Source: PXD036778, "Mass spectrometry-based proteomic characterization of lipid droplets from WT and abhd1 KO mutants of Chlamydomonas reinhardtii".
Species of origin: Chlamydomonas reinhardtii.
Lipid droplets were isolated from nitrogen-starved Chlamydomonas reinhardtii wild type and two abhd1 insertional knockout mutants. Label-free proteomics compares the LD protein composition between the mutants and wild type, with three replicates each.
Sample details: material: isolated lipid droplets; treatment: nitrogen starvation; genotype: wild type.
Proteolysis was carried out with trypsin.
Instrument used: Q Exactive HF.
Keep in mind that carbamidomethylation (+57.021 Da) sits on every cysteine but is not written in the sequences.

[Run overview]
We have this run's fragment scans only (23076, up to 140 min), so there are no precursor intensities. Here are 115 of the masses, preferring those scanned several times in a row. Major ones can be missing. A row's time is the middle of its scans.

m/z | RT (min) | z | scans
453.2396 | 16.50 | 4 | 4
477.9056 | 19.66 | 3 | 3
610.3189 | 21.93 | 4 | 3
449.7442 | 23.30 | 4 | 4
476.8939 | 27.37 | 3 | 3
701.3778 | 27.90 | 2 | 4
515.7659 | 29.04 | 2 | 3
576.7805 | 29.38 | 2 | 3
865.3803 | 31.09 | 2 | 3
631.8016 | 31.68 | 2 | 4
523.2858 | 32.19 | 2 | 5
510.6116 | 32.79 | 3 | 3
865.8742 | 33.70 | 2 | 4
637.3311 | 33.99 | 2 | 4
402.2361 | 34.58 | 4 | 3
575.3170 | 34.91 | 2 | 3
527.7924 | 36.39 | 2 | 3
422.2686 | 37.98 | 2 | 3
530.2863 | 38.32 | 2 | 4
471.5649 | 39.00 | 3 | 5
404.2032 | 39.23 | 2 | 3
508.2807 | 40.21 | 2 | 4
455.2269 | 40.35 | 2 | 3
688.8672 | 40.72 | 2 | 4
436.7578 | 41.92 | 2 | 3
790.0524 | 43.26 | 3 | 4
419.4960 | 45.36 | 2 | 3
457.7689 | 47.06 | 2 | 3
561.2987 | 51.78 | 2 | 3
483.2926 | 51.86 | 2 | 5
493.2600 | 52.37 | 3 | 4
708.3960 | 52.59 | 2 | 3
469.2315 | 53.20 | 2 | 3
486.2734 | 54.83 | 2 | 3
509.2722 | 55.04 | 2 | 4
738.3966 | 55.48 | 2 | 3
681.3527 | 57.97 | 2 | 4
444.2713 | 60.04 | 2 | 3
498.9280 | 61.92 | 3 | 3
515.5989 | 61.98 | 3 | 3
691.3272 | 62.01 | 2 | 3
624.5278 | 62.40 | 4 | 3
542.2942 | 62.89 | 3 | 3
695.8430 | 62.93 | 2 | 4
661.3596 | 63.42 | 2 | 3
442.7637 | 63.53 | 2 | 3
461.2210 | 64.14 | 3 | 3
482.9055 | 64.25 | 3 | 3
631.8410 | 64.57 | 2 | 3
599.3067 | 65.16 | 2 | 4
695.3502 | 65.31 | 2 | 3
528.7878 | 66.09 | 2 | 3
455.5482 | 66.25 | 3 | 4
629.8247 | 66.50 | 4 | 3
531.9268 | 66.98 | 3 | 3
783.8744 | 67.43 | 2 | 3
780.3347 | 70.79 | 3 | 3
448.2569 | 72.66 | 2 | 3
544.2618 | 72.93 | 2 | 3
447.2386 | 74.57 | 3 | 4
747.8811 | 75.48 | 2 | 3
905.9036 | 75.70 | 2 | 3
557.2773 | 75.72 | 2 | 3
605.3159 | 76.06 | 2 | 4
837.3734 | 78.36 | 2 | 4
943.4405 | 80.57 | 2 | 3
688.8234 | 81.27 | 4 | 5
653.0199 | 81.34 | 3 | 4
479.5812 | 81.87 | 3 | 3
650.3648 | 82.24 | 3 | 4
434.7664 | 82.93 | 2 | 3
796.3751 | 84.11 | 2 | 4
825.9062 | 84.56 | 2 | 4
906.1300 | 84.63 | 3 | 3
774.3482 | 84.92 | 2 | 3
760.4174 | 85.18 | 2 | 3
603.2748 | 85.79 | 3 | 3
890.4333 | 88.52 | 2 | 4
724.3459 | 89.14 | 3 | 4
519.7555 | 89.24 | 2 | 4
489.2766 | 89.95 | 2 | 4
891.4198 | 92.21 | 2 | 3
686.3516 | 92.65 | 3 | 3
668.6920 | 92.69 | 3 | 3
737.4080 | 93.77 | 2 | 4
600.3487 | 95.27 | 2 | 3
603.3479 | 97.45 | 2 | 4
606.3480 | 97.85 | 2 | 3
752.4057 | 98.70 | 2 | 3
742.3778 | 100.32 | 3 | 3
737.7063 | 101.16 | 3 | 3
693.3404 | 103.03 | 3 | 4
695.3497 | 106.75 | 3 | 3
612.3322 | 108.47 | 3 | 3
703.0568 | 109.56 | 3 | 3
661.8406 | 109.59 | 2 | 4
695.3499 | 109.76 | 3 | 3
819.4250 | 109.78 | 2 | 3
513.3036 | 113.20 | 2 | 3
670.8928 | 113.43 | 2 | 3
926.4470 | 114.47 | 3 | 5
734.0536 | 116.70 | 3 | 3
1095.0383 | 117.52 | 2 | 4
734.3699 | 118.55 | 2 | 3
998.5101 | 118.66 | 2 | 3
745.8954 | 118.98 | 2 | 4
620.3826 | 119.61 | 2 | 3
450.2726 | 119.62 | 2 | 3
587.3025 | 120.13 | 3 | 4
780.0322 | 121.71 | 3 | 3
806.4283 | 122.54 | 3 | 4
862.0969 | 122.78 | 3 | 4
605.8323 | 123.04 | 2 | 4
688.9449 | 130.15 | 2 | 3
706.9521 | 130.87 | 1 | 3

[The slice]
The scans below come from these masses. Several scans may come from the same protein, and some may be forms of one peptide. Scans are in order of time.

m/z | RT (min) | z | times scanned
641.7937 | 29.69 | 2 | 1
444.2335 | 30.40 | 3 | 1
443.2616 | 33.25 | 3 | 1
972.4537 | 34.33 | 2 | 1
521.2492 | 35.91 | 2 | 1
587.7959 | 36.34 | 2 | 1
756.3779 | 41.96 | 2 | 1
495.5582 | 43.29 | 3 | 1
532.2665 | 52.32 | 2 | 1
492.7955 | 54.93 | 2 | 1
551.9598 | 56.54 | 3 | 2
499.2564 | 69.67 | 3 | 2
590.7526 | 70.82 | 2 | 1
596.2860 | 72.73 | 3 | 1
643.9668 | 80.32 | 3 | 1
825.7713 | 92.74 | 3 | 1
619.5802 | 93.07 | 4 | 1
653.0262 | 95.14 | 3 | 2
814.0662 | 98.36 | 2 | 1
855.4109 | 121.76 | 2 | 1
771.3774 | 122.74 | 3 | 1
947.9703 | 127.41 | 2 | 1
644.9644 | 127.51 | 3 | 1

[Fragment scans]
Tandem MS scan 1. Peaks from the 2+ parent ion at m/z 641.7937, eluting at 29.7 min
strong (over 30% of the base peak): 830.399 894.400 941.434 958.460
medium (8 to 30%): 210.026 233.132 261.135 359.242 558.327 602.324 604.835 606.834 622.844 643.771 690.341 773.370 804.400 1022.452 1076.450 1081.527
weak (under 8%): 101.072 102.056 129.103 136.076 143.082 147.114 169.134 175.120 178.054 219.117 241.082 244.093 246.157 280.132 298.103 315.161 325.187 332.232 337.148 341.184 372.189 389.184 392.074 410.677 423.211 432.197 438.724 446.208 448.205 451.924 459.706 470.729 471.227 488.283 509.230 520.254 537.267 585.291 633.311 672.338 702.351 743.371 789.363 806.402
Leading candidate: M[Oxidation]LQGM[Oxidation]SEDLAR, confident, 99%
From: cGMP-dependent protein kinase (CL-PK2, Q9FXQ0)
Ion assignments: {"101.07": "Q immonium", "102.06": "E immonium", "175.12": "y1", "233.13": "a2", "246.16": "y2", "325.19": "b3-CH4SO", "359.24": "y3", "389.18": "b3", "410.68": "y7-NH3++", "446.21": "b4", "585.29": "y5-H2O", "672.34": "y6-H2O", "690.34": "y6", "830.40": "y8-CH4SO", "894.40": "y8", "958.46": "y9-CH4SO", "1022.45": "y9"}

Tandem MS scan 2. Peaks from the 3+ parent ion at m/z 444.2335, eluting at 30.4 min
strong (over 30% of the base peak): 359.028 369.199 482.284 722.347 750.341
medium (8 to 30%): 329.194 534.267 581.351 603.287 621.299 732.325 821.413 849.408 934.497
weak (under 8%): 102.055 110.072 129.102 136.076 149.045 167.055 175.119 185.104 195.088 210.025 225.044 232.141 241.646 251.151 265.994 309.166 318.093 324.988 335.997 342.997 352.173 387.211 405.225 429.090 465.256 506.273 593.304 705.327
Leading candidate: RFTESEVIHGR, confident, 99%
From: Chlorophyll a-b binding protein, chloroplastic (Lhca1, Q05093)
Ion assignments: {"102.06": "E immonium", "110.07": "H immonium", "175.12": "y1", "185.10": "y3++", "195.09": "int(HG)", "232.14": "y2", "241.65": "y4++", "251.15": "int(IH)", "352.17": "y3-NH3", "369.20": "y3", "387.21": "b3-H2O", "405.23": "b3", "465.26": "y4-NH3", "482.28": "y4", "506.27": "a4", "534.27": "b4", "581.35": "y5", "593.30": "a5", "603.29": "b5-H2O", "621.30": "b5", "722.35": "a6", "732.33": "b6-H2O", "750.34": "b6", "821.41": "a7", "849.41": "b7"}

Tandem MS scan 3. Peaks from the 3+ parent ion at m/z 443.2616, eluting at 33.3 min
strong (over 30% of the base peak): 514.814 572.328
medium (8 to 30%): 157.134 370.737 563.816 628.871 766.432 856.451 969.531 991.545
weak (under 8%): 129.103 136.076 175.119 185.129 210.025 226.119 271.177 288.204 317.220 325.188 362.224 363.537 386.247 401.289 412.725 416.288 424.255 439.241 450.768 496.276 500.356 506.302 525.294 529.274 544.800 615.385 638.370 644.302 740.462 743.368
Leading candidate: AIDKERDVILR, confident, 99%
From: mitochondrial processing peptidase (CHLRE_12g523850v5, A8J5P7)
Ion assignments: {"157.13": "a2", "175.12": "y1", "185.13": "b2", "271.18": "y2-NH3", "288.20": "y2", "386.25": "y6++", "401.29": "y3", "450.77": "y7++", "500.36": "y4", "506.30": "y8-NH3++", "514.81": "y8++", "529.27": "int(DKER)", "563.82": "y9-NH3++", "572.33": "y9++", "615.39": "y5", "628.87": "y10++"}

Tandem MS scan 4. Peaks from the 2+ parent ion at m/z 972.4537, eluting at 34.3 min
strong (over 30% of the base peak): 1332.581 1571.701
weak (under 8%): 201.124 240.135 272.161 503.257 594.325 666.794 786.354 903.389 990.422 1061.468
Leading candidate: SIATPAAPSSASGGGNDSPSGR, probable, 90%
From: PNPLA domain-containing protein (CHLRE_04g214700v5, A0A2K3DTR7)
Ion assignments: {"201.12": "b2", "240.14": "int(PAA)", "272.16": "b3", "503.26": "y5", "594.33": "b7-H2O", "666.79": "y15++", "786.35": "y18++", "903.39": "y10", "990.42": "y11", "1061.47": "y12", "1332.58": "y15", "1571.70": "y18"}

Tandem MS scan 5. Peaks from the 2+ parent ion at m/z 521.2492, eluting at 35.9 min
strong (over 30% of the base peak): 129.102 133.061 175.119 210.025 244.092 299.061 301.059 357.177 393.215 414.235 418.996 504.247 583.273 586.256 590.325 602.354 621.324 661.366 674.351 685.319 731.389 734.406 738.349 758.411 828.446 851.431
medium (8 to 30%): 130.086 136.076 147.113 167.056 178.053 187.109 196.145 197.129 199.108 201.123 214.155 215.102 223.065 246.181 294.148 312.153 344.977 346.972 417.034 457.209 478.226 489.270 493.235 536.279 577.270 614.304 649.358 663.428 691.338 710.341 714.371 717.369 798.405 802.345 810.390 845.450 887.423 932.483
Leading candidate: DQLVEYM[Oxidation]K, probable, 90%
From: mitochondrial processing peptidase (CHLRE_12g523850v5, A8J5P7)
Ion assignments: {"129.10": "y1-H2O", "130.09": "y1-NH3", "136.08": "Y immonium", "147.11": "y1", "244.09": "b2", "294.15": "y2", "357.18": "b3", "393.22": "y3-CH4SO", "457.21": "y3", "586.26": "y4", "621.32": "y5-CH4SO", "685.32": "y5", "734.41": "y6-CH4SO", "798.41": "y6"}

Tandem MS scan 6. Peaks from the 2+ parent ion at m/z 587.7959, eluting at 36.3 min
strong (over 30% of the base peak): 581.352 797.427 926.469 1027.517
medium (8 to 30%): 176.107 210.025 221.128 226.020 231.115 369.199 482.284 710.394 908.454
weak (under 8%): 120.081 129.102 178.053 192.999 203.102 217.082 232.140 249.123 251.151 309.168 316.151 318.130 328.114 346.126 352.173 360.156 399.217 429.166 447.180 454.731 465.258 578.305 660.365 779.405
Against scan 2, this peptide measures about 156.10 Da lighter. Shared peaks include scan 2's y2, y3, y4 and y5. Moved by the same mass: scan 2's b3 to 249.12 (b2 here).
Leading candidate: FTESEVIHGR, confident, 99%
From: Chlorophyll a-b binding protein, chloroplastic (Lhca1, Q05093)
Ion assignments: {"120.08": "F immonium", "217.08": "int(ES)", "221.13": "a2", "231.12": "b2-H2O", "232.14": "y2", "249.12": "b2", "251.15": "int(IH)", "316.15": "int(SEV)", "318.13": "int(TES)", "328.11": "int(ESE-H2O)", "346.13": "int(ESE)", "352.17": "y3-NH3", "360.16": "b3-H2O", "369.20": "y3", "399.22": "y7++", "454.73": "y8-H2O++", "465.26": "y4-NH3", "482.28": "y4", "581.35": "y5", "710.39": "y6", "797.43": "y7", "908.45": "y8-H2O", "926.47": "y8", "1027.52": "y9"}

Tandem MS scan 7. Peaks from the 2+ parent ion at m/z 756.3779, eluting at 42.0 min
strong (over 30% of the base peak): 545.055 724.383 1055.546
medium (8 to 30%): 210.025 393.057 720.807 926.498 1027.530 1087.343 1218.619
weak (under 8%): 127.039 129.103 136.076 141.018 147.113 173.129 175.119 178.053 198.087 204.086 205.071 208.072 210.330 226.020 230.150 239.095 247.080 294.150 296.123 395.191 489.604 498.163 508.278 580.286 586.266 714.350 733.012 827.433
Relative to scan 5, this peptide measures about 470.26 Da heavier. Shared peaks include scan 5's y1, y2 and y4. Moved by the same mass: that scan's b2 to 714.35 (b6 here), b3 to 827.43 (b7 here).
Leading candidate: SINRDQLVEYM[Oxidation]K, confident, 98%
From: mitochondrial processing peptidase (CHLRE_12g523850v5, A8J5P7)
Ion assignments: {"129.10": "y1-H2O", "136.08": "Y immonium", "147.11": "y1", "173.13": "a2", "230.15": "y2-CH4SO", "294.15": "y2", "586.27": "y4", "714.35": "b6", "724.38": "parent-CH4SO++", "827.43": "b7", "926.50": "b8", "1055.55": "b9", "1218.62": "b10"}

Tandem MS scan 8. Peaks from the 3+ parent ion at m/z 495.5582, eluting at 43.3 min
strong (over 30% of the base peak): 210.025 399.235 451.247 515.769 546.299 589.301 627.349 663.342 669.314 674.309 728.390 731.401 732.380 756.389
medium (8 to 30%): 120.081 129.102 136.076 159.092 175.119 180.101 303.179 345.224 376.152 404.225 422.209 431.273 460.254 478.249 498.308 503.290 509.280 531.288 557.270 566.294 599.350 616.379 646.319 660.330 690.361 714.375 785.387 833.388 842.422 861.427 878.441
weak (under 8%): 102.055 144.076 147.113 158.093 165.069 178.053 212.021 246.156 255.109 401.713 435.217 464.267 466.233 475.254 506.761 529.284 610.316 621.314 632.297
Leading candidate: M[Oxidation]CFEVRDADVAR, confident, 99%
From: mitochondrial processing peptidase (CHLRE_12g523850v5, A8J5P7)
Ion assignments: {"102.06": "E immonium", "120.08": "F immonium", "158.09": "y1-NH3", "175.12": "y1", "246.16": "y2", "345.22": "y3", "401.71": "y7++", "451.25": "y8++", "460.25": "y4", "506.76": "y9-H2O++", "515.77": "y9++", "531.29": "y5", "589.30": "y10++", "646.32": "y6", "669.31": "y11++", "785.39": "y7-NH3"}

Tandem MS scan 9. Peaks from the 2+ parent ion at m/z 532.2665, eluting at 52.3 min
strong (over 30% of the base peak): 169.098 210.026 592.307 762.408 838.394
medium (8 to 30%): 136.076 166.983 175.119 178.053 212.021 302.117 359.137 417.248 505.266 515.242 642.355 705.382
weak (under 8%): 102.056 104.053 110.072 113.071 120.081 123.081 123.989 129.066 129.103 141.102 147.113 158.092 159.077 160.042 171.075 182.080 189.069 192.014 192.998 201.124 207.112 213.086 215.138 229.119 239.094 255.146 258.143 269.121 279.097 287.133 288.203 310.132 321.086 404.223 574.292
Leading candidate: [Acetyl]-AGMGLSTGTAR, probable, 90%
From: NADH dehydrogenase [ubiquinone] iron-sulfur protein 5 (CHLRE_12g511200v5, Q6TH88)
Ion assignments: {"104.05": "M immonium", "158.09": "y1-NH3", "159.08": "int(TG)", "171.08": "b2", "175.12": "y1", "189.07": "int(GM)", "201.12": "int(LS)", "258.14": "int(GLS)", "302.12": "b3", "359.14": "b4", "404.22": "y4", "505.27": "y5", "574.29": "y6-H2O", "592.31": "y6", "705.38": "y7", "762.41": "y8"}

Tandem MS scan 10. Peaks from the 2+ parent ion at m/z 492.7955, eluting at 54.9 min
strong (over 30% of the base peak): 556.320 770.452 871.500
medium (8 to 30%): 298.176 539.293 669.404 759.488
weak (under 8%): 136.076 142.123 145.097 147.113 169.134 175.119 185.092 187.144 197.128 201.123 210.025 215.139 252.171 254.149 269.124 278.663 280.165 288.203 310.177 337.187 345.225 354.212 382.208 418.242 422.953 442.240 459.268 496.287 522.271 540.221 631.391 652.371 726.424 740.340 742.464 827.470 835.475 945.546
Leading candidate: ITTLPNGLR, confident, 99%
From: mitochondrial processing peptidase (CHLRE_12g523850v5, A8J5P7)
Ion assignments: {"175.12": "y1", "187.14": "a2", "197.13": "b2-H2O", "215.14": "b2", "269.12": "int(PNG)", "278.66": "y5++", "288.20": "y2", "298.18": "b3-H2O", "345.23": "y3", "382.21": "int(LPNG)", "442.24": "y4-NH3", "459.27": "y4", "539.29": "y5-NH3", "556.32": "y5", "669.40": "y6", "770.45": "y7", "871.50": "y8"}

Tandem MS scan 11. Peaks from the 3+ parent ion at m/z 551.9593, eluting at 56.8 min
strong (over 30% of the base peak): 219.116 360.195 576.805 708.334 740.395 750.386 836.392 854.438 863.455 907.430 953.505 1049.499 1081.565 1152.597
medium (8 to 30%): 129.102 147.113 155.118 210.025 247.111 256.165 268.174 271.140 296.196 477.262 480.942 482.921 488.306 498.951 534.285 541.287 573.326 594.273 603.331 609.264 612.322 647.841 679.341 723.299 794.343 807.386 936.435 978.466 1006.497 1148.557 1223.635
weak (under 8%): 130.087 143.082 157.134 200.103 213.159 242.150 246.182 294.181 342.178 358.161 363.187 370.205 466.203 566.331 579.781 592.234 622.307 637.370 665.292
Leading candidate: M[Oxidation]VLAAAGAVNHDELVK, confident, 99%
From: mitochondrial processing peptidase (CHLRE_12g523850v5, A8J5P7)
Ion assignments: {"129.10": "y1-H2O", "130.09": "y1-NH3", "143.08": "int(AA)", "147.11": "y1", "200.10": "int(AAG)", "213.16": "int(VL)", "219.12": "a2", "246.18": "y2", "247.11": "b2", "256.17": "int(LAA)", "271.14": "int(AAAG)", "296.20": "b3-CH4SO", "342.18": "int(GAVN)", "358.16": "int(DEL)", "360.20": "b3", "466.20": "int(VNHD)", "488.31": "y4", "541.29": "y10++", "566.33": "b7-CH4SO", "576.81": "y11++", "603.33": "y5", "612.32": "y12++", "637.37": "b8-CH4SO", "647.84": "y13++", "740.40": "y6", "854.44": "y7", "953.51": "y8", "1081.57": "y10", "1148.56": "b12-H2O", "1152.60": "y11", "1223.64": "y12"}

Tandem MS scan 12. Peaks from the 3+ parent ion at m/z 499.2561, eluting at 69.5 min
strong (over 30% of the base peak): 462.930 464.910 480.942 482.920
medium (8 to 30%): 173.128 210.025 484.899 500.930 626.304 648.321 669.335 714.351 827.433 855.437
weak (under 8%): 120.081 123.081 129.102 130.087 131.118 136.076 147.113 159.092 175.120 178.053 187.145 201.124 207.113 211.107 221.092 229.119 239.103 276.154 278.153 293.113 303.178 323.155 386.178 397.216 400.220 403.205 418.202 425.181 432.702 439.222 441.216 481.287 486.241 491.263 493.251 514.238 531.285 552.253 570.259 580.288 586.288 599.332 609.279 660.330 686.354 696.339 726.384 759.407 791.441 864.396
Relative to scan 7, this peptide measures about 15.99 Da lighter. Recurring here: that scan's b6, b7 and y1. Shifted by that mass: scan 7's y2 to 278.15, y4 to 570.26.
Leading candidate: SINRDQLVEYMK, confident, 99%
From: mitochondrial processing peptidase (CHLRE_12g523850v5, A8J5P7)
Ion assignments: {"129.10": "y1-H2O", "130.09": "y1-NH3", "136.08": "Y immonium", "147.11": "y1", "173.13": "a2", "201.12": "b2", "278.15": "y2", "441.22": "y3", "493.25": "parent-H2O+++", "552.25": "y4-H2O", "570.26": "y4", "586.29": "b5", "648.32": "y10++", "669.34": "y5", "686.35": "a6", "696.34": "b6-H2O", "714.35": "b6", "827.43": "b7"}

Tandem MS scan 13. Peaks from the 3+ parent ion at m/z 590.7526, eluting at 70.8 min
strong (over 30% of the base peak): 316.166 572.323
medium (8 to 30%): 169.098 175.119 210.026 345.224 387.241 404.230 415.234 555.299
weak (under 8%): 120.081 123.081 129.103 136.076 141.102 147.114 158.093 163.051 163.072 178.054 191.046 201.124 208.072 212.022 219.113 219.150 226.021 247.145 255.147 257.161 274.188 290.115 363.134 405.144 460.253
Leading candidate: unassigned

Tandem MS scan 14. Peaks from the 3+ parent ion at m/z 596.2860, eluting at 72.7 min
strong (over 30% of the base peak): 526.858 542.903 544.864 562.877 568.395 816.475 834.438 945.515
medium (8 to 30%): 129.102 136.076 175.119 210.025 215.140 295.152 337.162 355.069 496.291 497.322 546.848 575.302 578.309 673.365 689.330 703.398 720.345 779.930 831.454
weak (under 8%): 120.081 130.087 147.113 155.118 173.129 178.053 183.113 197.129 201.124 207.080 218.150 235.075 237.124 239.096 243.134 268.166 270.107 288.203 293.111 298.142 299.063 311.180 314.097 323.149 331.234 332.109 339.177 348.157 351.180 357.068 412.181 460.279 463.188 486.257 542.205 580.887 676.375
Leading candidate: M[Oxidation]SLDDTYELKDEIAK, confident, 99%
From: Band 7 domain-containing protein (CHLRE_16g690879v5, A0A2K3CW89)
Ion assignments: {"129.10": "y1-H2O", "130.09": "y1-NH3", "136.08": "Y immonium", "147.11": "y1", "201.12": "y2-NH3", "207.08": "a2", "218.15": "y2", "235.08": "b2", "314.10": "int(DDT-H2O)", "331.23": "y3", "332.11": "int(DDT)", "348.16": "b3", "460.28": "y4", "463.19": "b4", "486.26": "int(ELKD)", "575.30": "y5", "703.40": "y6", "720.35": "y12++", "816.48": "y7", "945.52": "y8"}

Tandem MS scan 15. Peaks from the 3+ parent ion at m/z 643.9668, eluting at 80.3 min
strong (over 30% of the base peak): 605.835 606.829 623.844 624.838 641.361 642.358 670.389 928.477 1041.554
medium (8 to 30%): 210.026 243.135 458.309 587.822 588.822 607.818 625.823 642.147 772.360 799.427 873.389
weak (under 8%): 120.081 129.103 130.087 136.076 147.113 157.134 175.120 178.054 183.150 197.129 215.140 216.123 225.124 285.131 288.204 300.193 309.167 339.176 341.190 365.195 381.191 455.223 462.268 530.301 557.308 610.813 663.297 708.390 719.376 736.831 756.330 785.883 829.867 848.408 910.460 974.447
Leading candidate: LASDAFGSVPDEDAATSVR with a sodium ion in place of a proton (+21.982 Da) (unlocalised), possible, 40%; alternatively none of these, possible, 60%
From: mitochondrial processing peptidase (CHLRE_12g523850v5, A8J5P7), if the peptide is right
Ion assignments: {"120.08": "F immonium", "157.13": "a2", "175.12": "y1", "462.27": "y4", "663.30": "y13++", "719.38": "y7", "736.83": "y14++", "772.36": "y15++", "829.87": "y16++", "848.41": "b9", "873.39": "y17++"}

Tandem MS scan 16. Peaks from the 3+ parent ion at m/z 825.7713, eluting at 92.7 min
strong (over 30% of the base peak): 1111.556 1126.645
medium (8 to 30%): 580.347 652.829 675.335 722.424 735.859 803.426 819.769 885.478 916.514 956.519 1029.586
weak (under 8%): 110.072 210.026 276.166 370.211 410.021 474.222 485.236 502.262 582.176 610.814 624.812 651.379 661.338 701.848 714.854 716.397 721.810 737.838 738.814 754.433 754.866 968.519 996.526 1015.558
Leading candidate: FSNPRPSPIDHTPLLSTLPETR, confident, 99%
From: mitochondrial processing peptidase (CHLRE_12g523850v5, A8J5P7)
Ion assignments: {"110.07": "H immonium", "276.17": "y2", "485.24": "y4-NH3", "502.26": "y4", "624.81": "b11++", "675.34": "b12++", "714.85": "b13-H2O++", "716.40": "y6", "803.43": "y7", "819.77": "parent-H2O+++", "916.51": "y8", "996.53": "b9", "1015.56": "y18++", "1029.59": "y9", "1111.56": "b10", "1126.65": "y10"}

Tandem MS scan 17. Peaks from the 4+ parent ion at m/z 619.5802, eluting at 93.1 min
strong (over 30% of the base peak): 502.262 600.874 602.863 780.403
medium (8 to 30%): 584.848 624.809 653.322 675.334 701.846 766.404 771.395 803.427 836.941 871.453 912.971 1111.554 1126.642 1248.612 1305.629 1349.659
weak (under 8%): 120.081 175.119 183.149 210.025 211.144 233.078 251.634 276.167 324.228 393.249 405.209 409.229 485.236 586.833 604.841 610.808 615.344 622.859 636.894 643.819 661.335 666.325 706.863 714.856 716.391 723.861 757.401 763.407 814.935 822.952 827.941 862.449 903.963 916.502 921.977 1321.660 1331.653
The same neutral mass as scan 16, at another charge and at about the same time. Shared peaks include scan 16's b11++, b12++, y2, y4, y6, y7, y8 and y10.
Leading candidate: FSNPRPSPIDHTPLLSTLPETR, confident, 99%
From: mitochondrial processing peptidase (CHLRE_12g523850v5, A8J5P7)
Ion assignments: {"120.08": "F immonium", "175.12": "y1", "183.15": "int(PI-CO)", "211.14": "int(PI)", "251.63": "y4++", "276.17": "y2", "324.23": "int(PLL)", "405.21": "y3", "485.24": "y4-NH3", "502.26": "y4", "615.34": "y5", "624.81": "b11++", "666.33": "b12-H2O++", "675.33": "b12++", "714.86": "b13-H2O++", "716.39": "y6", "723.86": "b13++", "771.40": "b14-H2O++", "780.40": "b14++", "803.43": "y7", "827.94": "b15-H2O++", "836.94": "b15++", "871.45": "b16-H2O++", "916.50": "y8", "921.98": "b17-H2O++", "1111.55": "b10", "1126.64": "y10", "1248.61": "b11", "1321.66": "a12", "1331.65": "b12-H2O", "1349.66": "b12"}

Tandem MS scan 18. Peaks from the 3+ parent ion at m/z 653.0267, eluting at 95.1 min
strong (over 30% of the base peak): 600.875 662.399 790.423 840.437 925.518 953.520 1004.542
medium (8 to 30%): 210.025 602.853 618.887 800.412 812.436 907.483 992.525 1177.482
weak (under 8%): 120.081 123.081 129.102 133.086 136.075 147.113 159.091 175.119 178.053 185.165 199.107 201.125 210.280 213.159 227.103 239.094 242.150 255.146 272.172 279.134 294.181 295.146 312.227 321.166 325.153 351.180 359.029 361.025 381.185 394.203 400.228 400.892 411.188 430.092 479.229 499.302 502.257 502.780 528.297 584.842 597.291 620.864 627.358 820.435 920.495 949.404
Leading candidate: unassigned

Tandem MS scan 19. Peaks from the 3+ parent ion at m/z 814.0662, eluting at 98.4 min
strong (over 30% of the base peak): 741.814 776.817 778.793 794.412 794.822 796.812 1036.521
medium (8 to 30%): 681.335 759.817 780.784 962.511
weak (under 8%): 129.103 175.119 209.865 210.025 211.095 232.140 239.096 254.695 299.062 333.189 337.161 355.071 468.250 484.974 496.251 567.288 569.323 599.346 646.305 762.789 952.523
Leading candidate: SVKELEVEVENM[Oxidation]GGQLNAYTGR isolated at M+1, probable, 90%
From: mitochondrial processing peptidase (CHLRE_12g523850v5, A8J5P7)
Ion assignments: {"175.12": "y1", "232.14": "y2", "333.19": "y3", "496.25": "y4", "567.29": "y5", "681.34": "y6", "794.41": "y7", "1036.52": "y10"}

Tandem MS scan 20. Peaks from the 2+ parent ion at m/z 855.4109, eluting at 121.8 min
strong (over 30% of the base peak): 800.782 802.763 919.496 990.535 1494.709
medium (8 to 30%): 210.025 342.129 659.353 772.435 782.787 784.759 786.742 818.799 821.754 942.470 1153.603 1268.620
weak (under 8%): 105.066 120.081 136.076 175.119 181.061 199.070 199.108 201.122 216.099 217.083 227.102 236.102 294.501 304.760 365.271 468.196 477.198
Leading candidate: SQPEDYAFIENALGR, confident, 99%
From: cGMP-dependent protein kinase (CL-PK2, Q9FXQ0)
Ion assignments: {"120.08": "F immonium", "136.08": "Y immonium", "175.12": "y1", "199.07": "b2-NH3", "199.11": "int(PE-CO)", "216.10": "b2", "227.10": "int(PE)", "342.13": "int(PED)", "659.35": "y6", "772.44": "y7", "919.50": "y8", "990.54": "y9", "1153.60": "y10", "1268.62": "y11", "1494.71": "y13"}

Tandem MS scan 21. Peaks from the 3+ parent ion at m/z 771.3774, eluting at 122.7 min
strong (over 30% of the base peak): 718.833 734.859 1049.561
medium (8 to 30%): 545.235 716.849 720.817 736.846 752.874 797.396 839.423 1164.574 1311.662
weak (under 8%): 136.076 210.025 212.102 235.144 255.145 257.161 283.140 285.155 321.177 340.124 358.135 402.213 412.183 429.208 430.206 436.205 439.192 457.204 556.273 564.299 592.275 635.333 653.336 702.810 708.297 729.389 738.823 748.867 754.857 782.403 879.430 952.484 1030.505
Leading candidate: GDAGGVVYPGGAFDPLGFAKDSSK, confident, 99%
From: Chlorophyll a-b binding protein, chloroplastic (Lhca1, Q05093)
Ion assignments: {"136.08": "Y immonium", "212.10": "int(PGG)", "283.14": "int(PGGA)", "285.16": "int(AGGV)", "321.18": "y3", "340.12": "b5-H2O", "358.14": "b5", "429.21": "a6", "430.21": "int(PGGAF)", "436.21": "y4", "439.19": "b6-H2O", "457.20": "b6", "545.24": "int(PGGAFD)", "556.27": "b7", "564.30": "y5", "635.33": "y6", "748.87": "y15++", "782.40": "y7", "797.40": "y16++", "839.42": "y8", "1049.56": "y10", "1164.57": "y11", "1311.66": "y12"}

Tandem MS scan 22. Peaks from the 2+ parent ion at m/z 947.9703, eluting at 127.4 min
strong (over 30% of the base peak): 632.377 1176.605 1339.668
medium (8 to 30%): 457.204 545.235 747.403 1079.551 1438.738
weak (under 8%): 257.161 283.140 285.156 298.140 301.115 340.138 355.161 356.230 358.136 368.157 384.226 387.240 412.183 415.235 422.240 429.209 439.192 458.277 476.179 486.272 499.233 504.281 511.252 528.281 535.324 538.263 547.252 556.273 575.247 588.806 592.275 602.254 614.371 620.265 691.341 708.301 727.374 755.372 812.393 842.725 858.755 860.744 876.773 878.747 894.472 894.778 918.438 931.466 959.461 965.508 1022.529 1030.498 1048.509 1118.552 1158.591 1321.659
Against scan 21, the neutral mass is about 417.18 Da lighter. The peaks in common include that scan's b5, b6 and b7. Shifted by that mass, divided by the ion's charge: that scan's y8 to 422.24 (y4 here), y10 to 632.38 (y6 here), y11 to 747.40 (y7 here), y12 to 894.47 (y8 here), y16++ to 588.81 (y12++ here).
Leading candidate: GDAGGVVYPGGAFDPLGFAK, confident, 99%
From: Chlorophyll a-b binding protein, chloroplastic (Lhca1, Q05093)
Ion assignments: {"283.14": "int(PGGA)", "285.16": "int(AGGV)", "301.12": "b4", "358.14": "b5", "415.24": "int(PLGF)", "422.24": "y4", "429.21": "a6", "439.19": "b6-H2O", "457.20": "b6", "486.27": "int(PLGFA)", "528.28": "a7", "535.32": "y5", "538.26": "b7-H2O", "545.24": "int(PGGAFD)", "556.27": "b7", "588.81": "y12++", "632.38": "y6", "747.40": "y7", "894.47": "y8", "965.51": "y9", "1022.53": "y10", "1079.55": "y11", "1158.59": "y12-H2O", "1176.61": "y12", "1321.66": "y13-H2O", "1339.67": "y13", "1438.74": "y14"}

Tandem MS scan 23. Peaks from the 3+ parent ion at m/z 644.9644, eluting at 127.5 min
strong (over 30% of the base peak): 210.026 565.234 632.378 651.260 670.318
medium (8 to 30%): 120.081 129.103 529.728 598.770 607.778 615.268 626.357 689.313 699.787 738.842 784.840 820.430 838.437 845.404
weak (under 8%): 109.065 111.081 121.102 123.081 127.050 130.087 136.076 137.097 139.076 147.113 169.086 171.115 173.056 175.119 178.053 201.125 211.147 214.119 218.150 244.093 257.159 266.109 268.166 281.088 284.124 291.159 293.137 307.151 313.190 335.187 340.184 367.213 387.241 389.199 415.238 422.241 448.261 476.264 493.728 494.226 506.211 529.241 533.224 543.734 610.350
Compared with scan 22, the neutral mass is about 37.95 Da heavier. Recurring here: that scan's y4 and y6. Shifted by that mass, divided by the ion's charge: that scan's y12++ to 607.78.
Leading candidate: GDAGGVVYPGGAFDPLGFAK plus a calcium ion in place of two protons (+37.947 Da), site not determined, probable, 90%
From: Chlorophyll a-b binding protein, chloroplastic (Lhca1, Q05093)
Ion assignments: {"120.08": "F immonium", "129.10": "y1-H2O", "130.09": "y1-NH3", "136.08": "Y immonium", "147.11": "y1", "173.06": "b2", "201.13": "y2-NH3", "214.12": "int(GGV)", "218.15": "y2", "244.09": "b3", "268.17": "y5++", "313.19": "int(GGVV)", "415.24": "int(PLGF)", "422.24": "y4", "598.77": "y12-H2O++", "607.78": "y12++", "632.38": "y6", "689.31": "y13++", "738.84": "y14++", "845.40": "y17++"}

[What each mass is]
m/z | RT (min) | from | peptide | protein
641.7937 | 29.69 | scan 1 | M[Oxidation]LQGM[Oxidation]SEDLAR | CL-PK2
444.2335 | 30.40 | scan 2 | RFTESEVIHGR | Lhca1
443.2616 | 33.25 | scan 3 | AIDKERDVILR | mitochondrial processing peptidase (A8J5P7)
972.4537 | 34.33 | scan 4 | SIATPAAPSSASGGGNDSPSGR | PNPLA domain-containing protein (A0A2K3DTR7)
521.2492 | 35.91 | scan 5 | DQLVEYM[Oxidation]K | mitochondrial processing peptidase (A8J5P7)
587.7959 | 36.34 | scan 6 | FTESEVIHGR | Lhca1
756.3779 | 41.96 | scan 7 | SINRDQLVEYM[Oxidation]K | mitochondrial processing peptidase (A8J5P7)
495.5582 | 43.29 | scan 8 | M[Oxidation]CFEVRDADVAR | mitochondrial processing peptidase (A8J5P7)
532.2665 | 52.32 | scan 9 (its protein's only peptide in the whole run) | [Acetyl]-AGMGLSTGTAR | NADH dehydrogenase [ubiquinone] iron-sulfur protein 5 (Q6TH88) (rests on one peptide)
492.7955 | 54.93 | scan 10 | ITTLPNGLR | mitochondrial processing peptidase (A8J5P7)
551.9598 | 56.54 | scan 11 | M[Oxidation]VLAAAGAVNHDELVK | mitochondrial processing peptidase (A8J5P7)
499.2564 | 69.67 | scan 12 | SINRDQLVEYMK | mitochondrial processing peptidase (A8J5P7)
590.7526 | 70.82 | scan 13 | unassigned | -
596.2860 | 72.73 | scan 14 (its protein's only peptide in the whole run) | M[Oxidation]SLDDTYELKDEIAK | Band 7 domain-containing protein (A0A2K3CW89) (rests on one peptide)
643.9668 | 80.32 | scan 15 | LASDAFGSVPDEDAATSVR + a sodium ion in place of a proton (+21.982 Da) (site open) (only a guess) | mitochondrial processing peptidase (A8J5P7), if the peptide is right
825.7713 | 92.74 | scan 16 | FSNPRPSPIDHTPLLSTLPETR | mitochondrial processing peptidase (A8J5P7)
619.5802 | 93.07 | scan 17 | FSNPRPSPIDHTPLLSTLPETR | mitochondrial processing peptidase (A8J5P7)
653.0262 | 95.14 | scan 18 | unassigned | -
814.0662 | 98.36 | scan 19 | SVKELEVEVENM[Oxidation]GGQLNAYTGR isolated at M+1 | mitochondrial processing peptidase (A8J5P7)
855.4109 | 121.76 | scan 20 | SQPEDYAFIENALGR | CL-PK2
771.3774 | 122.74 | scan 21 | GDAGGVVYPGGAFDPLGFAKDSSK | Lhca1
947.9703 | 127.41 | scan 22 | GDAGGVVYPGGAFDPLGFAK | Lhca1
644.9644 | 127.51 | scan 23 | GDAGGVVYPGGAFDPLGFAK with a calcium ion in place of two protons (+37.947 Da) (unlocalised) | Lhca1

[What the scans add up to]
- Scans 1 and 20: 2 peptides of cGMP-dependent protein kinase (CL-PK2, Q9FXQ0). These scans cover residues 40-54 and 488-498 of its 718 residues.
- Scans 2, 6, 21, 22 and 23: 4 peptides of Chlorophyll a-b binding protein, chloroplastic (Lhca1, Q05093). These scans cover residues 73-83 and 146-169 of its 228 residues.
- Scans 3, 5, 7, 8, 10, 11, 12, 16, 17 and 19: 8 peptides of mitochondrial processing peptidase (CHLRE_12g523850v5, A8J5P7). These scans cover residues 39-69, 117-138, 172-182, 222-233, 241-256 and 394-405 of its 495 residues. Scan 15 may belong here too.